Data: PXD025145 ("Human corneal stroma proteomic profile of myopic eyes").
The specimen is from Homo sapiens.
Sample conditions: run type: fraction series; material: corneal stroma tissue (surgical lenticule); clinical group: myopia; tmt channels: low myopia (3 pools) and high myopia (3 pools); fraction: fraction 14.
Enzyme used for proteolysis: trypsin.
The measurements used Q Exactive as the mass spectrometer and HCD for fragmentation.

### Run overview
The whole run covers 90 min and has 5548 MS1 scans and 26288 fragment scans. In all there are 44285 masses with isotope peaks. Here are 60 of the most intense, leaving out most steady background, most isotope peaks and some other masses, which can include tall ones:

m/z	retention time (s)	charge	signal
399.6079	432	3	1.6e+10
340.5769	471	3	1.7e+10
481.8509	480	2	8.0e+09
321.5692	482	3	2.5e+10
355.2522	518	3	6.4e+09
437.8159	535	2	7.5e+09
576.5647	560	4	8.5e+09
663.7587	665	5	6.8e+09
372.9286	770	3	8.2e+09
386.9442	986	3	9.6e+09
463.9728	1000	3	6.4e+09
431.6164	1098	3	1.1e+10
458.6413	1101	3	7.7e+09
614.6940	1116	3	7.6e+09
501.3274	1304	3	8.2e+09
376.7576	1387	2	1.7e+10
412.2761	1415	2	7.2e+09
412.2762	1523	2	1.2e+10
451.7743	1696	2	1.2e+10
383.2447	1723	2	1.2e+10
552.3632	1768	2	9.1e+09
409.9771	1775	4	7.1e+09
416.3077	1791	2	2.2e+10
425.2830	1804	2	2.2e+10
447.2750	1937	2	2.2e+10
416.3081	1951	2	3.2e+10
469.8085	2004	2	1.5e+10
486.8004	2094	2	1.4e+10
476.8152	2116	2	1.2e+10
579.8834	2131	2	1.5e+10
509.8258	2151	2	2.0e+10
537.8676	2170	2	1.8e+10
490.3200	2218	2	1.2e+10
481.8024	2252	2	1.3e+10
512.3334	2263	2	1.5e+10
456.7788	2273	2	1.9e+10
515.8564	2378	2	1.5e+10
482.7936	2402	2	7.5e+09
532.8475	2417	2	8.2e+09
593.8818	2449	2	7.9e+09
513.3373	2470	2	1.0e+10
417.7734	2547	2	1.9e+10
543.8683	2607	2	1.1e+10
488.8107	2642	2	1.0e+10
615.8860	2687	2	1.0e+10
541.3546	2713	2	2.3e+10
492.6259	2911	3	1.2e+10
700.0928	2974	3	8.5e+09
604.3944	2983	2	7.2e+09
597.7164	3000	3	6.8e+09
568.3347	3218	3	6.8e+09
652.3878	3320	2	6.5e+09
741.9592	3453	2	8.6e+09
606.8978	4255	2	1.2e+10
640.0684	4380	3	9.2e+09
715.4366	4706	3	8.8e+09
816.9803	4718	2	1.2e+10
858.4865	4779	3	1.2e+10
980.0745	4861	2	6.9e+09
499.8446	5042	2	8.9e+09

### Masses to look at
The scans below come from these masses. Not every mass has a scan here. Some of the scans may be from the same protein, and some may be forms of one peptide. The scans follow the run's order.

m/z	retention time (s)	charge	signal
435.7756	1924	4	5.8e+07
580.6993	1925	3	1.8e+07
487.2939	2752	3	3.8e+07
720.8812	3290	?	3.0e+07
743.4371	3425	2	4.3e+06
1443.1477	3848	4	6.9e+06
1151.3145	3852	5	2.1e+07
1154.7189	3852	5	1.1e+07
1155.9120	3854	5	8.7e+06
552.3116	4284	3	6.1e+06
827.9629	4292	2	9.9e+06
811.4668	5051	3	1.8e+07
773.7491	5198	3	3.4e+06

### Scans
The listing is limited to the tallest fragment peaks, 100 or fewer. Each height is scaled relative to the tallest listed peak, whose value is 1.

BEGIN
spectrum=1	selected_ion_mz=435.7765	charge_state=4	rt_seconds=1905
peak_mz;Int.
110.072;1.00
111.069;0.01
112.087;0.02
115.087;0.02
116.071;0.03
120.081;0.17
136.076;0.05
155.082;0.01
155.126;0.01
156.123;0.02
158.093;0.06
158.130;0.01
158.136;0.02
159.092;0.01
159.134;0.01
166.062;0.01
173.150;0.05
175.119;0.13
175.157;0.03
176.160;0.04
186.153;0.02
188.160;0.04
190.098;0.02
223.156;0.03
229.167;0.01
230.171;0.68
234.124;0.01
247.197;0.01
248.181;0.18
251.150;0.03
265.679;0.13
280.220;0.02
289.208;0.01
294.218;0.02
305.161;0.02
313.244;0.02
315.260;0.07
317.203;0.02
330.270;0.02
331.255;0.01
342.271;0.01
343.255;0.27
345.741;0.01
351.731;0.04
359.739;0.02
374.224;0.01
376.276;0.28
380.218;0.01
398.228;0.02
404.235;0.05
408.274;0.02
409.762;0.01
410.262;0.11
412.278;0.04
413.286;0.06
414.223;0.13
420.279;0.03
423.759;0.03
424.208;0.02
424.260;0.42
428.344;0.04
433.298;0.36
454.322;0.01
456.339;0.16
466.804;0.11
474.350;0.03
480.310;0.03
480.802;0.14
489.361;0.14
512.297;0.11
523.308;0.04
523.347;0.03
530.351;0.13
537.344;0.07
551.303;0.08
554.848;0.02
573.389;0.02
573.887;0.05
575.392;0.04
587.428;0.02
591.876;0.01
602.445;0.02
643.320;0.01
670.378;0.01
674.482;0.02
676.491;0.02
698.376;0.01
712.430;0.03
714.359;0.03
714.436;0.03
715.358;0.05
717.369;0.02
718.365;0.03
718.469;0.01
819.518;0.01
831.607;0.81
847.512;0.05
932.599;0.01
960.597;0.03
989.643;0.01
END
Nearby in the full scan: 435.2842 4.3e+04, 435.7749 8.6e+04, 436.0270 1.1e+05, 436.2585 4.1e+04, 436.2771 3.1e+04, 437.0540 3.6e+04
Fragment assignments:
y1 +K[TMT6plex]	376.28
y2 +G	433.30
y3 +P	530.35
y3²⁺	265.68
b1 +[TMT6plex]-K[TMT6plex]	587.43
b1²⁺	294.22
b2 +M	718.47
b2²⁺	359.74
b3 +E	847.51
b3²⁺	424.26
b4 +I	960.60
b4²⁺	480.80
b5²⁺ +L	537.34
a3	819.52
a4	932.60
Imm-H	110.07
whole tag	230.17
Possible sequences:
  [TMT6plex]-K[TMT6plex]MEILHPGK[TMT6plex], probability 99%

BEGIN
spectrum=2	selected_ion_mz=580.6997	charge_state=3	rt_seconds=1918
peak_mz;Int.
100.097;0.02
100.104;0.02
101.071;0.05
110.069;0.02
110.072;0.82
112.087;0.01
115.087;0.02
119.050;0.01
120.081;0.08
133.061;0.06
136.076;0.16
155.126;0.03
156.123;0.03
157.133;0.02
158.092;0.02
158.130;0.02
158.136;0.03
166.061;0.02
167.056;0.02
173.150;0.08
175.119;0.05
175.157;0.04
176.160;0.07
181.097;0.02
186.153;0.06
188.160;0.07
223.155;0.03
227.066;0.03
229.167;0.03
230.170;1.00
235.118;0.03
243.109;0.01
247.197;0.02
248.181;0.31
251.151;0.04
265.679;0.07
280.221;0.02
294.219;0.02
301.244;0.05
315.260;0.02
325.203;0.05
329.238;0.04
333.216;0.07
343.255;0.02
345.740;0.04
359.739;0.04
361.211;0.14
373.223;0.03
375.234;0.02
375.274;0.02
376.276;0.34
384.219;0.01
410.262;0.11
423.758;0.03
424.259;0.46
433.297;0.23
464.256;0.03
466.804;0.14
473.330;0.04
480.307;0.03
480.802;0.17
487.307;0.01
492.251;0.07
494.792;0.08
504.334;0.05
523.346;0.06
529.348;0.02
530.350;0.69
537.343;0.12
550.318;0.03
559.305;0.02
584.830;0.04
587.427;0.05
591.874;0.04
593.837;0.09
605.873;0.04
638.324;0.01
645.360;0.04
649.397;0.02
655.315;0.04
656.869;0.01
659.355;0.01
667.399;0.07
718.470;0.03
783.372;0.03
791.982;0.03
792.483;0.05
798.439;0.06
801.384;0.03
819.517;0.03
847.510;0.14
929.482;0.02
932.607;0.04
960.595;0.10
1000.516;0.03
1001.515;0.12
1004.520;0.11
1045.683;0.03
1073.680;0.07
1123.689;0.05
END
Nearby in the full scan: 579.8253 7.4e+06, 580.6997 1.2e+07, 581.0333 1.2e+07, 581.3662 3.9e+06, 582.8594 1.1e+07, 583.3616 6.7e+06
The same neutral mass as scan 1, in a different charge state and at about the same time. Shared peaks include that scan's b3²⁺, b4, b4²⁺, b5²⁺, y1, y2, y3 and y3²⁺.
Fragment assignments:
y1 +K[TMT6plex]	376.28
y2 +G	433.30
y3 +P	530.35
y3²⁺	265.68
b1 +[TMT6plex]-K[TMT6plex]	587.43
b1²⁺	294.22
b2 +M	718.47
b2²⁺	359.74
b3 +E	847.51
b3²⁺	424.26
b4 +I	960.60
b4²⁺	480.80
b5 +L	1073.68
b5²⁺	537.34
b6²⁺ +H	605.87
y4-H2O	649.40
a3	819.52
a4	932.61
a5	1045.68
internal LH-CO	223.16
internal HP	235.12
internal LH	251.15
Imm-H	110.07
whole tag	230.17
Possible sequences:
  [TMT6plex]-K[TMT6plex]MEILHPGK[TMT6plex], probability 99%

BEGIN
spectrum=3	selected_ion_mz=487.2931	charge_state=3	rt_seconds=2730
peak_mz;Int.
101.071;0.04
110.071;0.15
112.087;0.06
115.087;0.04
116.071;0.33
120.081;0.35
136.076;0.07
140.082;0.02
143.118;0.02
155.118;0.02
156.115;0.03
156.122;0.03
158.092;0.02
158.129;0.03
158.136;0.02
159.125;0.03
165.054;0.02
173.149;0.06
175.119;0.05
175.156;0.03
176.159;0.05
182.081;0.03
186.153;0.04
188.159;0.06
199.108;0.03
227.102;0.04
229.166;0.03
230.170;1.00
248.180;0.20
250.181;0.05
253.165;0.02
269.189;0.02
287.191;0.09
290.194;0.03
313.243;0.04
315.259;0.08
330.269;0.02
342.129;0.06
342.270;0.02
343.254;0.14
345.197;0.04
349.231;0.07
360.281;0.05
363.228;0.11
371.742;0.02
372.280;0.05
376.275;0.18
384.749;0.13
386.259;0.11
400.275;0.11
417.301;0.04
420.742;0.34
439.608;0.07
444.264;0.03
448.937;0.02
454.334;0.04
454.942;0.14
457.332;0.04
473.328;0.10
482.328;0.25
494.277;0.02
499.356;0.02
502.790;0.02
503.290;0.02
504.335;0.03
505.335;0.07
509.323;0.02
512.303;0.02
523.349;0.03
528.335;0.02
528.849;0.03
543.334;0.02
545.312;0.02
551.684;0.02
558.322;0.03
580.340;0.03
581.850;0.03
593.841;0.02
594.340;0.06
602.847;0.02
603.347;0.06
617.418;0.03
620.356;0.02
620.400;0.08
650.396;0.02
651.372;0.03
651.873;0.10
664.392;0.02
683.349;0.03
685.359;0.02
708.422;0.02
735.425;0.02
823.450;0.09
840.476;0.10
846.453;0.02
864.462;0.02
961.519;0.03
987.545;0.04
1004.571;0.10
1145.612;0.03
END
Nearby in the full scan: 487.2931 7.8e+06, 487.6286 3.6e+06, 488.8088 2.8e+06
Fragment assignments:
y1 +P	116.07
y2 +K[TMT6plex]	473.33
y3 +F	620.40
y4 +D	735.43
y5 +E	864.46
y6 +P	961.52
b1 +[TMT6plex]-I	343.25
b2 +R	499.36
b2²⁺	250.18
b4²⁺ +PE	363.23
b5 +D	840.48
b5²⁺	420.74
b6 +F	987.55
b6²⁺	494.28
y5-H2O	846.45
b2-NH3	482.33
b3-NH3²⁺	290.19
b4-NH3	708.42
b5-NH3	823.45
b7-NH3²⁺	664.39
a1	315.26
internal PED	342.13
internal DFK[TMT6plex]	620.36
Imm-R-NH3	112.09
Imm-F	120.08
whole tag	230.17
Possible sequences:
  [TMT6plex]-IRPEDFK[TMT6plex]P, probability 99%

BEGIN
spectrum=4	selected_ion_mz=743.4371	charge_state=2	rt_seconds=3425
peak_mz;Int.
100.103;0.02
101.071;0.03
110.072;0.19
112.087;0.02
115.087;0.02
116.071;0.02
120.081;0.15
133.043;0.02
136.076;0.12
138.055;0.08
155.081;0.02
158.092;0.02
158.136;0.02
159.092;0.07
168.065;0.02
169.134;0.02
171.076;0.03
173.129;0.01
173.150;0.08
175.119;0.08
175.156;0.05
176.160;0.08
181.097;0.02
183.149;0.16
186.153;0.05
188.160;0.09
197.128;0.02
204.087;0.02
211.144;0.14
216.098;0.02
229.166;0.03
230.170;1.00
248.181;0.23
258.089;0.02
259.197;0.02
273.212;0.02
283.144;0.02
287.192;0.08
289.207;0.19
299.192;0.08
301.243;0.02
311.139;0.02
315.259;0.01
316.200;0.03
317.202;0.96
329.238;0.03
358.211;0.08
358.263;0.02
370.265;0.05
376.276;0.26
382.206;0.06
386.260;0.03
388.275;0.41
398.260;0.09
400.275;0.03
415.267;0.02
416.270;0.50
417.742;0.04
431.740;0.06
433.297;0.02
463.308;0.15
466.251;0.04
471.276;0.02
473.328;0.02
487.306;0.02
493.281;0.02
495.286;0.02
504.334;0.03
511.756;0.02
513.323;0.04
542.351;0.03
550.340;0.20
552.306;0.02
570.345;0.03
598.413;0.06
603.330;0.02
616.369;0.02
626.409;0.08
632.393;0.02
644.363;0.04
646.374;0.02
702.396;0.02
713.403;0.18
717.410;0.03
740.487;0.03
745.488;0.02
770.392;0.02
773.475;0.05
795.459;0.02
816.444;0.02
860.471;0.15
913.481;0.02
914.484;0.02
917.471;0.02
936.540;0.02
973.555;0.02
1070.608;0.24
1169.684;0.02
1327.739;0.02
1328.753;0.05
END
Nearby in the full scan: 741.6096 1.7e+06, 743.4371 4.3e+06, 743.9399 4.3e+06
Fragment assignments:
y1 +K[TMT6plex]	376.28
y2 +S	463.31
y3 +S	550.34
y4 +Y	713.40
y5 +F	860.47
y6 +I	973.56
y7 +P	1070.61
y8 +V	1169.68
b1 +[TMT6plex]-S	317.20
b2 +V	416.27
b3 +P	513.32
b4 +I	626.41
b5 +F	773.48
b6 +Y	936.54
y1-H2O	358.26
b2-H2O	398.26
a1	289.21
a2	388.28
a4	598.41
internal VP-CO	169.13
internal PI-CO	183.15
internal VP	197.13
internal PI	211.14
internal FY-CO	283.14
internal FY	311.14
internal PIF	358.21
Imm-F	120.08
Imm-Y	136.08
whole tag	230.17
Possible sequences:
  [TMT6plex]-SVPIFYSSK[TMT6plex], probability 99%

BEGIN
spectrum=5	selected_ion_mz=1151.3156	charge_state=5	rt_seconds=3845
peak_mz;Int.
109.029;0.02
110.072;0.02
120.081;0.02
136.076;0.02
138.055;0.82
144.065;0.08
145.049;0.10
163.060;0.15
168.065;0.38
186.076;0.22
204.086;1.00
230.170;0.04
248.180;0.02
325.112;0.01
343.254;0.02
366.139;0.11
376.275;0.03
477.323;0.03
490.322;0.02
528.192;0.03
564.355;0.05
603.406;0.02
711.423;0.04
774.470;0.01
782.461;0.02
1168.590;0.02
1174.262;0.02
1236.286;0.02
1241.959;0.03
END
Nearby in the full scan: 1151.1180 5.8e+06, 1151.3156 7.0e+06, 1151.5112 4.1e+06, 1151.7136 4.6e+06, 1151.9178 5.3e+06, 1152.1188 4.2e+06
Fragment assignments:
y1 +K[TMT6plex]	376.28
y2 +T	477.32
y3 +S	564.36
y4 +F	711.42
y5 +A	782.46
b1 +[TMT6plex]-L	343.25
b2 +F	490.32
b3 +L	603.41
b5 +GN	774.47
oxonium HexNAc fragment	138.06
oxonium HexNAc fragment	144.07
oxonium HexNAc-2H2O	168.07
oxonium HexNAc-H2O	186.08
oxonium HexNAc	204.09
oxonium HexHexNAc	366.14
oxonium Hex2HexNAc	528.19
Y1³⁺	1174.26
Y2³⁺	1241.96
Imm-H	110.07
Imm-F	120.08
Imm-Y	136.08
whole tag	230.17
Possible sequences:
  [TMT6plex]-LFLGNYTGNVGNDALQYHNNTAFSTK[TMT6plex], glycosylated (about 2434 Da of glycan, composition uncertain), taking the precursor as the M+1 isotope peak, probability 90%

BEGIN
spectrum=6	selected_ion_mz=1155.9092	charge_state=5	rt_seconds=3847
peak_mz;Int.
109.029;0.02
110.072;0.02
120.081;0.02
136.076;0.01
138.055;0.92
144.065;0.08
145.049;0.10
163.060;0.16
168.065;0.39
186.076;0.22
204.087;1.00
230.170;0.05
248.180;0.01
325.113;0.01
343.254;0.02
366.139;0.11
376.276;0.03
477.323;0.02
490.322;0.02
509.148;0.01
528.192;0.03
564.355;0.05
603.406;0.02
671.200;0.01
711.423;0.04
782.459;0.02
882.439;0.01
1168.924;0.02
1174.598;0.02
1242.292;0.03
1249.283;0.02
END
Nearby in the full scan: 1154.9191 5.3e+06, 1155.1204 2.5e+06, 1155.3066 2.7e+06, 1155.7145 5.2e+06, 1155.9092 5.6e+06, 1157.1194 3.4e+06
Fragment assignments: none
Possible sequences: no confident match

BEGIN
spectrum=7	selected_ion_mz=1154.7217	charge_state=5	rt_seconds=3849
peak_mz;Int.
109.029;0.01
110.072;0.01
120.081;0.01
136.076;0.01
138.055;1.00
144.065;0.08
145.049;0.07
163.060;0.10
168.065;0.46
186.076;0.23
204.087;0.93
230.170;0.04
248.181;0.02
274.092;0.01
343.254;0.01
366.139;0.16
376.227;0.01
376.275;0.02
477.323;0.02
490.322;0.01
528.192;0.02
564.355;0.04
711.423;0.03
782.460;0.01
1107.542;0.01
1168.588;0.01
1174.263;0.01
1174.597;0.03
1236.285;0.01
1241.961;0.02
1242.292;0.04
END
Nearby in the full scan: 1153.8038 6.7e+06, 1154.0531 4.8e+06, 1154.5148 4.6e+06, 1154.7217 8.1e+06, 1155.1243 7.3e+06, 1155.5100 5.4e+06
Fragment assignments:
y1 +K[TMT6plex]	376.28
y2 +T	477.32
y3 +S	564.36
y4 +F	711.42
y5 +A	782.46
b1 +[TMT6plex]-L	343.25
b2 +F	490.32
oxonium HexNAc fragment	138.06
oxonium HexNAc fragment	144.07
oxonium HexNAc-2H2O	168.07
oxonium HexNAc-H2O	186.08
oxonium HexNAc	204.09
oxonium NeuAc-H2O	274.09
oxonium HexHexNAc	366.14
oxonium Hex2HexNAc	528.19
Y1³⁺	1174.26
Y2³⁺	1241.96
Imm-H	110.07
Imm-F	120.08
Imm-Y	136.08
whole tag	230.17
Y1³⁺ isotope	1174.60
Y2³⁺ isotope	1242.29
Possible sequences:
  [TMT6plex]-LFLGNYTGNVGNDALQYHNNTAFSTK[TMT6plex] carrying about 2450 Da of N-glycan of unsettled composition, taking the precursor as the M+2 isotope peak, probability 90%

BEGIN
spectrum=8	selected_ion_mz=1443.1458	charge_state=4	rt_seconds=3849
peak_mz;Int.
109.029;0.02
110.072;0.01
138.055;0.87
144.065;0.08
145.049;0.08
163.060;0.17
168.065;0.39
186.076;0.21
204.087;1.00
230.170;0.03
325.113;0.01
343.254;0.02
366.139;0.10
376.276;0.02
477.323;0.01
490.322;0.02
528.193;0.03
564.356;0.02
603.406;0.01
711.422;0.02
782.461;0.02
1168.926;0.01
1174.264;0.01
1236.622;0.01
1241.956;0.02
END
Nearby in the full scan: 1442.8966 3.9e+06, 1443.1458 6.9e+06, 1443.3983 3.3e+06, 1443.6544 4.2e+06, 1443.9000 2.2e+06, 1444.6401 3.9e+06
Fragment assignments:
y1 +K[TMT6plex]	376.28
y2 +T	477.32
y3 +S	564.36
y4 +F	711.42
y5 +A	782.46
b1 +[TMT6plex]-L	343.25
b2 +F	490.32
b3 +L	603.41
oxonium HexNAc fragment	138.06
oxonium HexNAc fragment	144.07
oxonium HexNAc-2H2O	168.07
oxonium HexNAc-H2O	186.08
oxonium HexNAc	204.09
oxonium HexHexNAc	366.14
oxonium Hex2HexNAc	528.19
Y1³⁺	1174.26
Y2³⁺	1241.96
Imm-H	110.07
whole tag	230.17
Possible sequences:
  [TMT6plex]-LFLGNYTGNVGNDALQYHNNTAFSTK[TMT6plex] with an N-glycan of about 2450 Da, composition not settled, taking the precursor as the M+2 isotope peak, probability 90%

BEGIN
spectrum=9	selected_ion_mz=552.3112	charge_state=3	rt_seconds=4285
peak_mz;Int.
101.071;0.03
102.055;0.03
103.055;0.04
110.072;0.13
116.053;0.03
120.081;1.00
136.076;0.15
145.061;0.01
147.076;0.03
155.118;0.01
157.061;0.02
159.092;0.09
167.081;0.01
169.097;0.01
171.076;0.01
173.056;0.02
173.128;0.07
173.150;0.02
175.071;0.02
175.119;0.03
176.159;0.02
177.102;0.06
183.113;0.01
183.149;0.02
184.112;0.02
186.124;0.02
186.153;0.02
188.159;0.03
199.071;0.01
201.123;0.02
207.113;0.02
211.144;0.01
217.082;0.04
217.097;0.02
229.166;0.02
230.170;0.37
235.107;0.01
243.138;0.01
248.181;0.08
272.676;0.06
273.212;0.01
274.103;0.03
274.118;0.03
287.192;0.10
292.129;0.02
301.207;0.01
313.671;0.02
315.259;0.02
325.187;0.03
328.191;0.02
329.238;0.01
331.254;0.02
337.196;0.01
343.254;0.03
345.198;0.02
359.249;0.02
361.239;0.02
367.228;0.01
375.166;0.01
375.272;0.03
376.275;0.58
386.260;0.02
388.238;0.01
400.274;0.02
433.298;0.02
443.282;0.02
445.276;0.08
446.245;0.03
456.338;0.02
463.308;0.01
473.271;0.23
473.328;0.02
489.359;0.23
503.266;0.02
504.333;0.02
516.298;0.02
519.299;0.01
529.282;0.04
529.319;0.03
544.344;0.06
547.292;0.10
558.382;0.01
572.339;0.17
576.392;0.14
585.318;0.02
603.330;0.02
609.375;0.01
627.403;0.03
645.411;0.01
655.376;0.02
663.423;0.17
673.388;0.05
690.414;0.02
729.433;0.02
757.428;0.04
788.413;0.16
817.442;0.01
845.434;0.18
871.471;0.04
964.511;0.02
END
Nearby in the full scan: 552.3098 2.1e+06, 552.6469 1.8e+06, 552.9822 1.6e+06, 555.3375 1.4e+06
Fragment assignments:
y1 +K[TMT6plex]	376.28
y2 +L	489.36
y3 +S	576.39
y4 +S	663.42
b1 +[TMT6plex]-G	287.19
b2 +W	473.27
b3 +V	572.34
b4 +T	673.39
b5 +D	788.41
b6 +G	845.43
y1-NH3	359.25
y3-H2O	558.38
y4-H2O	645.41
b4-H2O	655.38
a2	445.28
a3	544.34
a6	817.44
internal DG-CO	145.06
internal SS-CO	147.08
internal SS-H2O	157.06
internal DG	173.06
internal VT-CO	173.13
internal SS	175.07
internal VT-H2O	183.11
internal TD-H2O	199.07
internal VT	201.12
internal FS-CO	207.11
internal TD	217.08
internal FS-H2O	217.10
internal FS	235.11
internal TDG	274.10
internal GFS-H2O	274.12
internal GFS	292.13
Imm-F	120.08
Imm-W	159.09
whole tag	230.17
Possible sequences:
  [TMT6plex]-GWVTDGFSSLK[TMT6plex], probability 99%

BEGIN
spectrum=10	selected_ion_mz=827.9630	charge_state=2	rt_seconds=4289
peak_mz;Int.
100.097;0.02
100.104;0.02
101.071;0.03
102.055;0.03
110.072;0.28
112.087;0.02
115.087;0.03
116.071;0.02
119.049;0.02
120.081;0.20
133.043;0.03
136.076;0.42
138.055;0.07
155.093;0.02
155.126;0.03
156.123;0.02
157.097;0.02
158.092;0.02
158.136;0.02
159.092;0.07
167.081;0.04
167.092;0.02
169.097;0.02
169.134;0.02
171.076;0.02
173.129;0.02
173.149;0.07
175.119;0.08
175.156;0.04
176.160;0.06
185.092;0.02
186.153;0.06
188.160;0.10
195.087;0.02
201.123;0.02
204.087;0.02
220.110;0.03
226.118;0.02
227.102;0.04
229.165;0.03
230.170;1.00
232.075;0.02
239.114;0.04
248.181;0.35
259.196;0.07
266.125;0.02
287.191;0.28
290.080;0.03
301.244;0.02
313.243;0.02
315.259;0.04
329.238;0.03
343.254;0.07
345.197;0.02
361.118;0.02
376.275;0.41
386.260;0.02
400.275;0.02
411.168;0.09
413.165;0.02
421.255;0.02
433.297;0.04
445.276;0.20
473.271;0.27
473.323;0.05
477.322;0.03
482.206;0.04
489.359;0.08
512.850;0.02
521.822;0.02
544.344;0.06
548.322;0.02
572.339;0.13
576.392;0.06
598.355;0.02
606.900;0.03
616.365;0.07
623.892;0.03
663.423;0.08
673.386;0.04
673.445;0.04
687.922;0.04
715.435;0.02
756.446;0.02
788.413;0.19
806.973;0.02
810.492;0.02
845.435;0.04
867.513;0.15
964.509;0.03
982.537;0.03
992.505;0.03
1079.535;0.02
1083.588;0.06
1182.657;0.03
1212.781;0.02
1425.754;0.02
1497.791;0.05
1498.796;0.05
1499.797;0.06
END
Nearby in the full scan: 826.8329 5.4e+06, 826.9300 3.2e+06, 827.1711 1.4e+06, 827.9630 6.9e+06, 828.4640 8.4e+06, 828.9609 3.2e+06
The same neutral mass as scan 9, at another charge and at about the same time. The peaks in common include that scan's b3, b4, b5, b6, y1, y2, y3 and y4.
Fragment assignments:
y1 +K[TMT6plex]	376.28
y2 +L	489.36
y3 +S	576.39
y4 +S	663.42
y5 +F	810.49
y6 +G	867.51
y7 +D	982.54
y8 +T	1083.59
y9 +V	1182.66
b1 +[TMT6plex]-G	287.19
b2 +W	473.27
b3 +V	572.34
b4 +T	673.39
b5 +D	788.41
b6 +G	845.44
b7 +F	992.51
b8 +S	1079.54
a1	259.20
a2	445.28
a3	544.34
a7	964.51
Imm-F	120.08
Imm-W	159.09
whole tag	230.17
Possible sequences:
  [TMT6plex]-GWVTDGFSSLK[TMT6plex], probability 99%

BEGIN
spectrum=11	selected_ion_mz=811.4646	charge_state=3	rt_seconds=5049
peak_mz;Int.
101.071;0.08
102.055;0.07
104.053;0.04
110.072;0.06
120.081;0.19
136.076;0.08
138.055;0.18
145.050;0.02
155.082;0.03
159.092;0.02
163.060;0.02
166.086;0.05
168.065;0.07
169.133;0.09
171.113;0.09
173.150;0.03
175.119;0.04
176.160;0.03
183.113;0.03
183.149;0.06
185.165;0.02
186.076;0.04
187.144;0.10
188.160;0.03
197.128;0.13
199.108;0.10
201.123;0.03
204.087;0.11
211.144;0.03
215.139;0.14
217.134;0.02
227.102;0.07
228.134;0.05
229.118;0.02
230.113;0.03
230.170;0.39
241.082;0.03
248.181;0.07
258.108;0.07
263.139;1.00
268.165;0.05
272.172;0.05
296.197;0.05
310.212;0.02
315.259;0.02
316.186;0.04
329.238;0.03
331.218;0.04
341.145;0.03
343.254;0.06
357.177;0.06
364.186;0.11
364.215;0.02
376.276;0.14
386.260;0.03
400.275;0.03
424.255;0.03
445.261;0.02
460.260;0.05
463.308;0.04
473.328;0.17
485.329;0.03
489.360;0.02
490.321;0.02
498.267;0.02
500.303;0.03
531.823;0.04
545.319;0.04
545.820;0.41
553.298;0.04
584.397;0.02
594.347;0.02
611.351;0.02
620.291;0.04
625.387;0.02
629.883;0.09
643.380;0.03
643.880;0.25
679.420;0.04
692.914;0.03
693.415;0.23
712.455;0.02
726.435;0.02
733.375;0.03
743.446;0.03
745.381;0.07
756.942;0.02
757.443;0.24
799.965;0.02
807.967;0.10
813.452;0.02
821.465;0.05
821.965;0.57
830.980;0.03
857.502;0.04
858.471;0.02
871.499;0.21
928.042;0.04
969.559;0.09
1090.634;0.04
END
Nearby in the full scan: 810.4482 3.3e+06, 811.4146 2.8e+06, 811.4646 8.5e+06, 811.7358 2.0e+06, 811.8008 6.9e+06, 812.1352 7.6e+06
Fragment assignments:
y1 +F	166.09
y2 +P	263.14
y3 +T	364.19
b1 +[TMT6plex]-T	331.22
b2 +E	460.26
b3 +C[Carbamidomethyl]	620.29
b4 +I	733.38
b5 +K[TMT6plex]	1090.63
b5²⁺	545.82
b6²⁺ +P	594.35
b7²⁺ +V	643.88
b8²⁺ +V	693.42
b9²⁺ +Q	757.44
b10²⁺ +E	821.97
b11²⁺ +V	871.50
b12²⁺ +L	928.04
b10-NH3²⁺	813.45
b13-H2O²⁺	969.56
internal PV-CO	169.13
internal TP-CO	171.11
internal LT-CO	187.14
internal PV	197.13
internal TP	199.11
internal EV-CO	201.12
internal LT	215.14
internal VQ	228.13
internal EV	229.12
internal QE-CO	230.11
internal QE	258.11
internal PVV	296.20
internal TIT	316.19
internal VQE	357.18
internal PVVQ	424.26
internal PVVQE	553.30
Imm-Q	101.07
Imm-E	102.06
Imm-F	120.08
whole tag	230.17
Possible sequences:
  [TMT6plex]-TEC[Carbamidomethyl]IK[TMT6plex]PVVQEVLTITPF, probability 99%

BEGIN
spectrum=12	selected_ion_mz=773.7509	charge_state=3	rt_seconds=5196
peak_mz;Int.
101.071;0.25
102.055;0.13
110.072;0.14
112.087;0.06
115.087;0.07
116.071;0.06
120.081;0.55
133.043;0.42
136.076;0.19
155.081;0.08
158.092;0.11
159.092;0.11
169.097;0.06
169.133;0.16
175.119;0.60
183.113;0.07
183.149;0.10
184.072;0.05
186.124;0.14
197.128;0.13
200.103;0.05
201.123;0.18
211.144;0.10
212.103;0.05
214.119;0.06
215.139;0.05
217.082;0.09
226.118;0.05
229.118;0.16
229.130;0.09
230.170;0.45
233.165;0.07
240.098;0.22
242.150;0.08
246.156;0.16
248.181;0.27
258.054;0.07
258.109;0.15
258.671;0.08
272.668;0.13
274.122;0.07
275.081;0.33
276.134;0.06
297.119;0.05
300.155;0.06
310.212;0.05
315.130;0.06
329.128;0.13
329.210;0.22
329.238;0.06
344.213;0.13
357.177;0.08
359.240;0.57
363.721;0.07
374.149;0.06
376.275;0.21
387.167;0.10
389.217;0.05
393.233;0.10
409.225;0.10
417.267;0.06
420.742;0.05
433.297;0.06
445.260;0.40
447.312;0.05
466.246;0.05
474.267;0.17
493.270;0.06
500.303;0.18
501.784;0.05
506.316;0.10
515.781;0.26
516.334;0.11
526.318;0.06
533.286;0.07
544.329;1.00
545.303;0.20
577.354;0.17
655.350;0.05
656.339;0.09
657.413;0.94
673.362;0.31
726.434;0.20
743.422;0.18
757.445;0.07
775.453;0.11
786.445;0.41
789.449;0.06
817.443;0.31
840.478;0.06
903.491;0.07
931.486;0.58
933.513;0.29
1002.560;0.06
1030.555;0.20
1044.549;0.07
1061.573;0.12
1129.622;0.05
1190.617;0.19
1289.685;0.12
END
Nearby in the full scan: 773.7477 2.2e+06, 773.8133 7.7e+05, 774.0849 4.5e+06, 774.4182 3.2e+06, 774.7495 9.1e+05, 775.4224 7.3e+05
Fragment assignments:
y1 +R	175.12
y2 +A	246.16
y3 +L	359.24
y4 +D	474.27
y5 +A	545.30
y6 +Q	673.36
y7 +L	786.45
y8 +F	933.51
y9 +Q	1061.57
y10 +E	1190.62
y11 +V	1289.69
b1 +[TMT6plex]-N	344.21
b2 +T	445.26
b3 +V	544.33
b4 +L	657.41
b5 +C[Carbamidomethyl]	817.44
b6 +N	931.49
b7 +V	1030.56
b8 +V	1129.62
y1-NH3	158.09
y2-NH3	229.13
y6-H2O	655.35
y6-NH3	656.34
y9-NH3	1044.55
b3-H2O	526.32
a2	417.27
a3	516.33
a5	789.45
a6	903.49
a7	1002.56
internal TV-H2O	183.11
internal NV-CO	186.12
internal QA	200.10
internal TV	201.12
internal NV	214.12
internal VE	229.12
internal EQ-H2O	240.10
internal LQ	242.15
internal EQ	258.11
internal LC[Carbamidomethyl]	274.12
internal C[Carbamidomethyl]N	275.08
internal QF	276.13
internal ADL	300.16
internal QAD	315.13
internal VEQ	357.18
internal C[Carbamidomethyl]NV	374.15
internal QFL	389.22
Imm-Q	101.07
Imm-E	102.06
Imm-R-NH3	112.09
Imm-F	120.08
Imm-C(cam)	133.04
whole tag	230.17
Possible sequences:
  [TMT6plex]-NTVLC[Carbamidomethyl]NVVEQFLQADLAR, probability 99%

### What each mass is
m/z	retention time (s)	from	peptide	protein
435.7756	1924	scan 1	[TMT6plex]-K[TMT6plex]MEILHPGK[TMT6plex]	C6
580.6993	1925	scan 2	[TMT6plex]-K[TMT6plex]MEILHPGK[TMT6plex]	C6
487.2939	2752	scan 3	[TMT6plex]-IRPEDFK[TMT6plex]P	ANGPTL7
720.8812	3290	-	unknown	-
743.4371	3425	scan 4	[TMT6plex]-SVPIFYSSK[TMT6plex]	C6
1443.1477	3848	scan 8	[TMT6plex]-LFLGNYTGNVGNDALQYHNNTAFSTK[TMT6plex] carrying about 2450 Da of N-glycan of unsettled composition, taking the precursor as the M+2 isotope peak	ANGPTL7
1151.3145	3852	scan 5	[TMT6plex]-LFLGNYTGNVGNDALQYHNNTAFSTK[TMT6plex] carrying about 2434 Da of N-glycan of unsettled composition, taking the precursor as the M+1 isotope peak	ANGPTL7
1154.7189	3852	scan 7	[TMT6plex]-LFLGNYTGNVGNDALQYHNNTAFSTK[TMT6plex], glycosylated (about 2450 Da of glycan, composition uncertain), taking the precursor as the M+2 isotope peak	ANGPTL7
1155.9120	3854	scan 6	unknown	-
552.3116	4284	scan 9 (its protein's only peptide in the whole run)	[TMT6plex]-GWVTDGFSSLK[TMT6plex]	APOC3 (rests on one peptide)
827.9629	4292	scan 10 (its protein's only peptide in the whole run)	[TMT6plex]-GWVTDGFSSLK[TMT6plex]	APOC3 (rests on one peptide)
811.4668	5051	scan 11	[TMT6plex]-TEC[Carbamidomethyl]IK[TMT6plex]PVVQEVLTITPF	C6
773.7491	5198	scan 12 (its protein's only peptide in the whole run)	[TMT6plex]-NTVLC[Carbamidomethyl]NVVEQFLQADLAR	TRIM25 (rests on one peptide)

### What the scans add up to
- Scans 1, 2, 4 and 11: 3 peptides of Complement component C6 (C6, P13671). These scans cover residues 280-288, 702-718 and 923-931 of its 934 residues.
- Scans 3, 5, 7 and 8: 2 peptides of Angiopoietin-related protein 7 (ANGPTL7, O43827). These scans cover residues 249-274 and 339-346 of its 346 residues.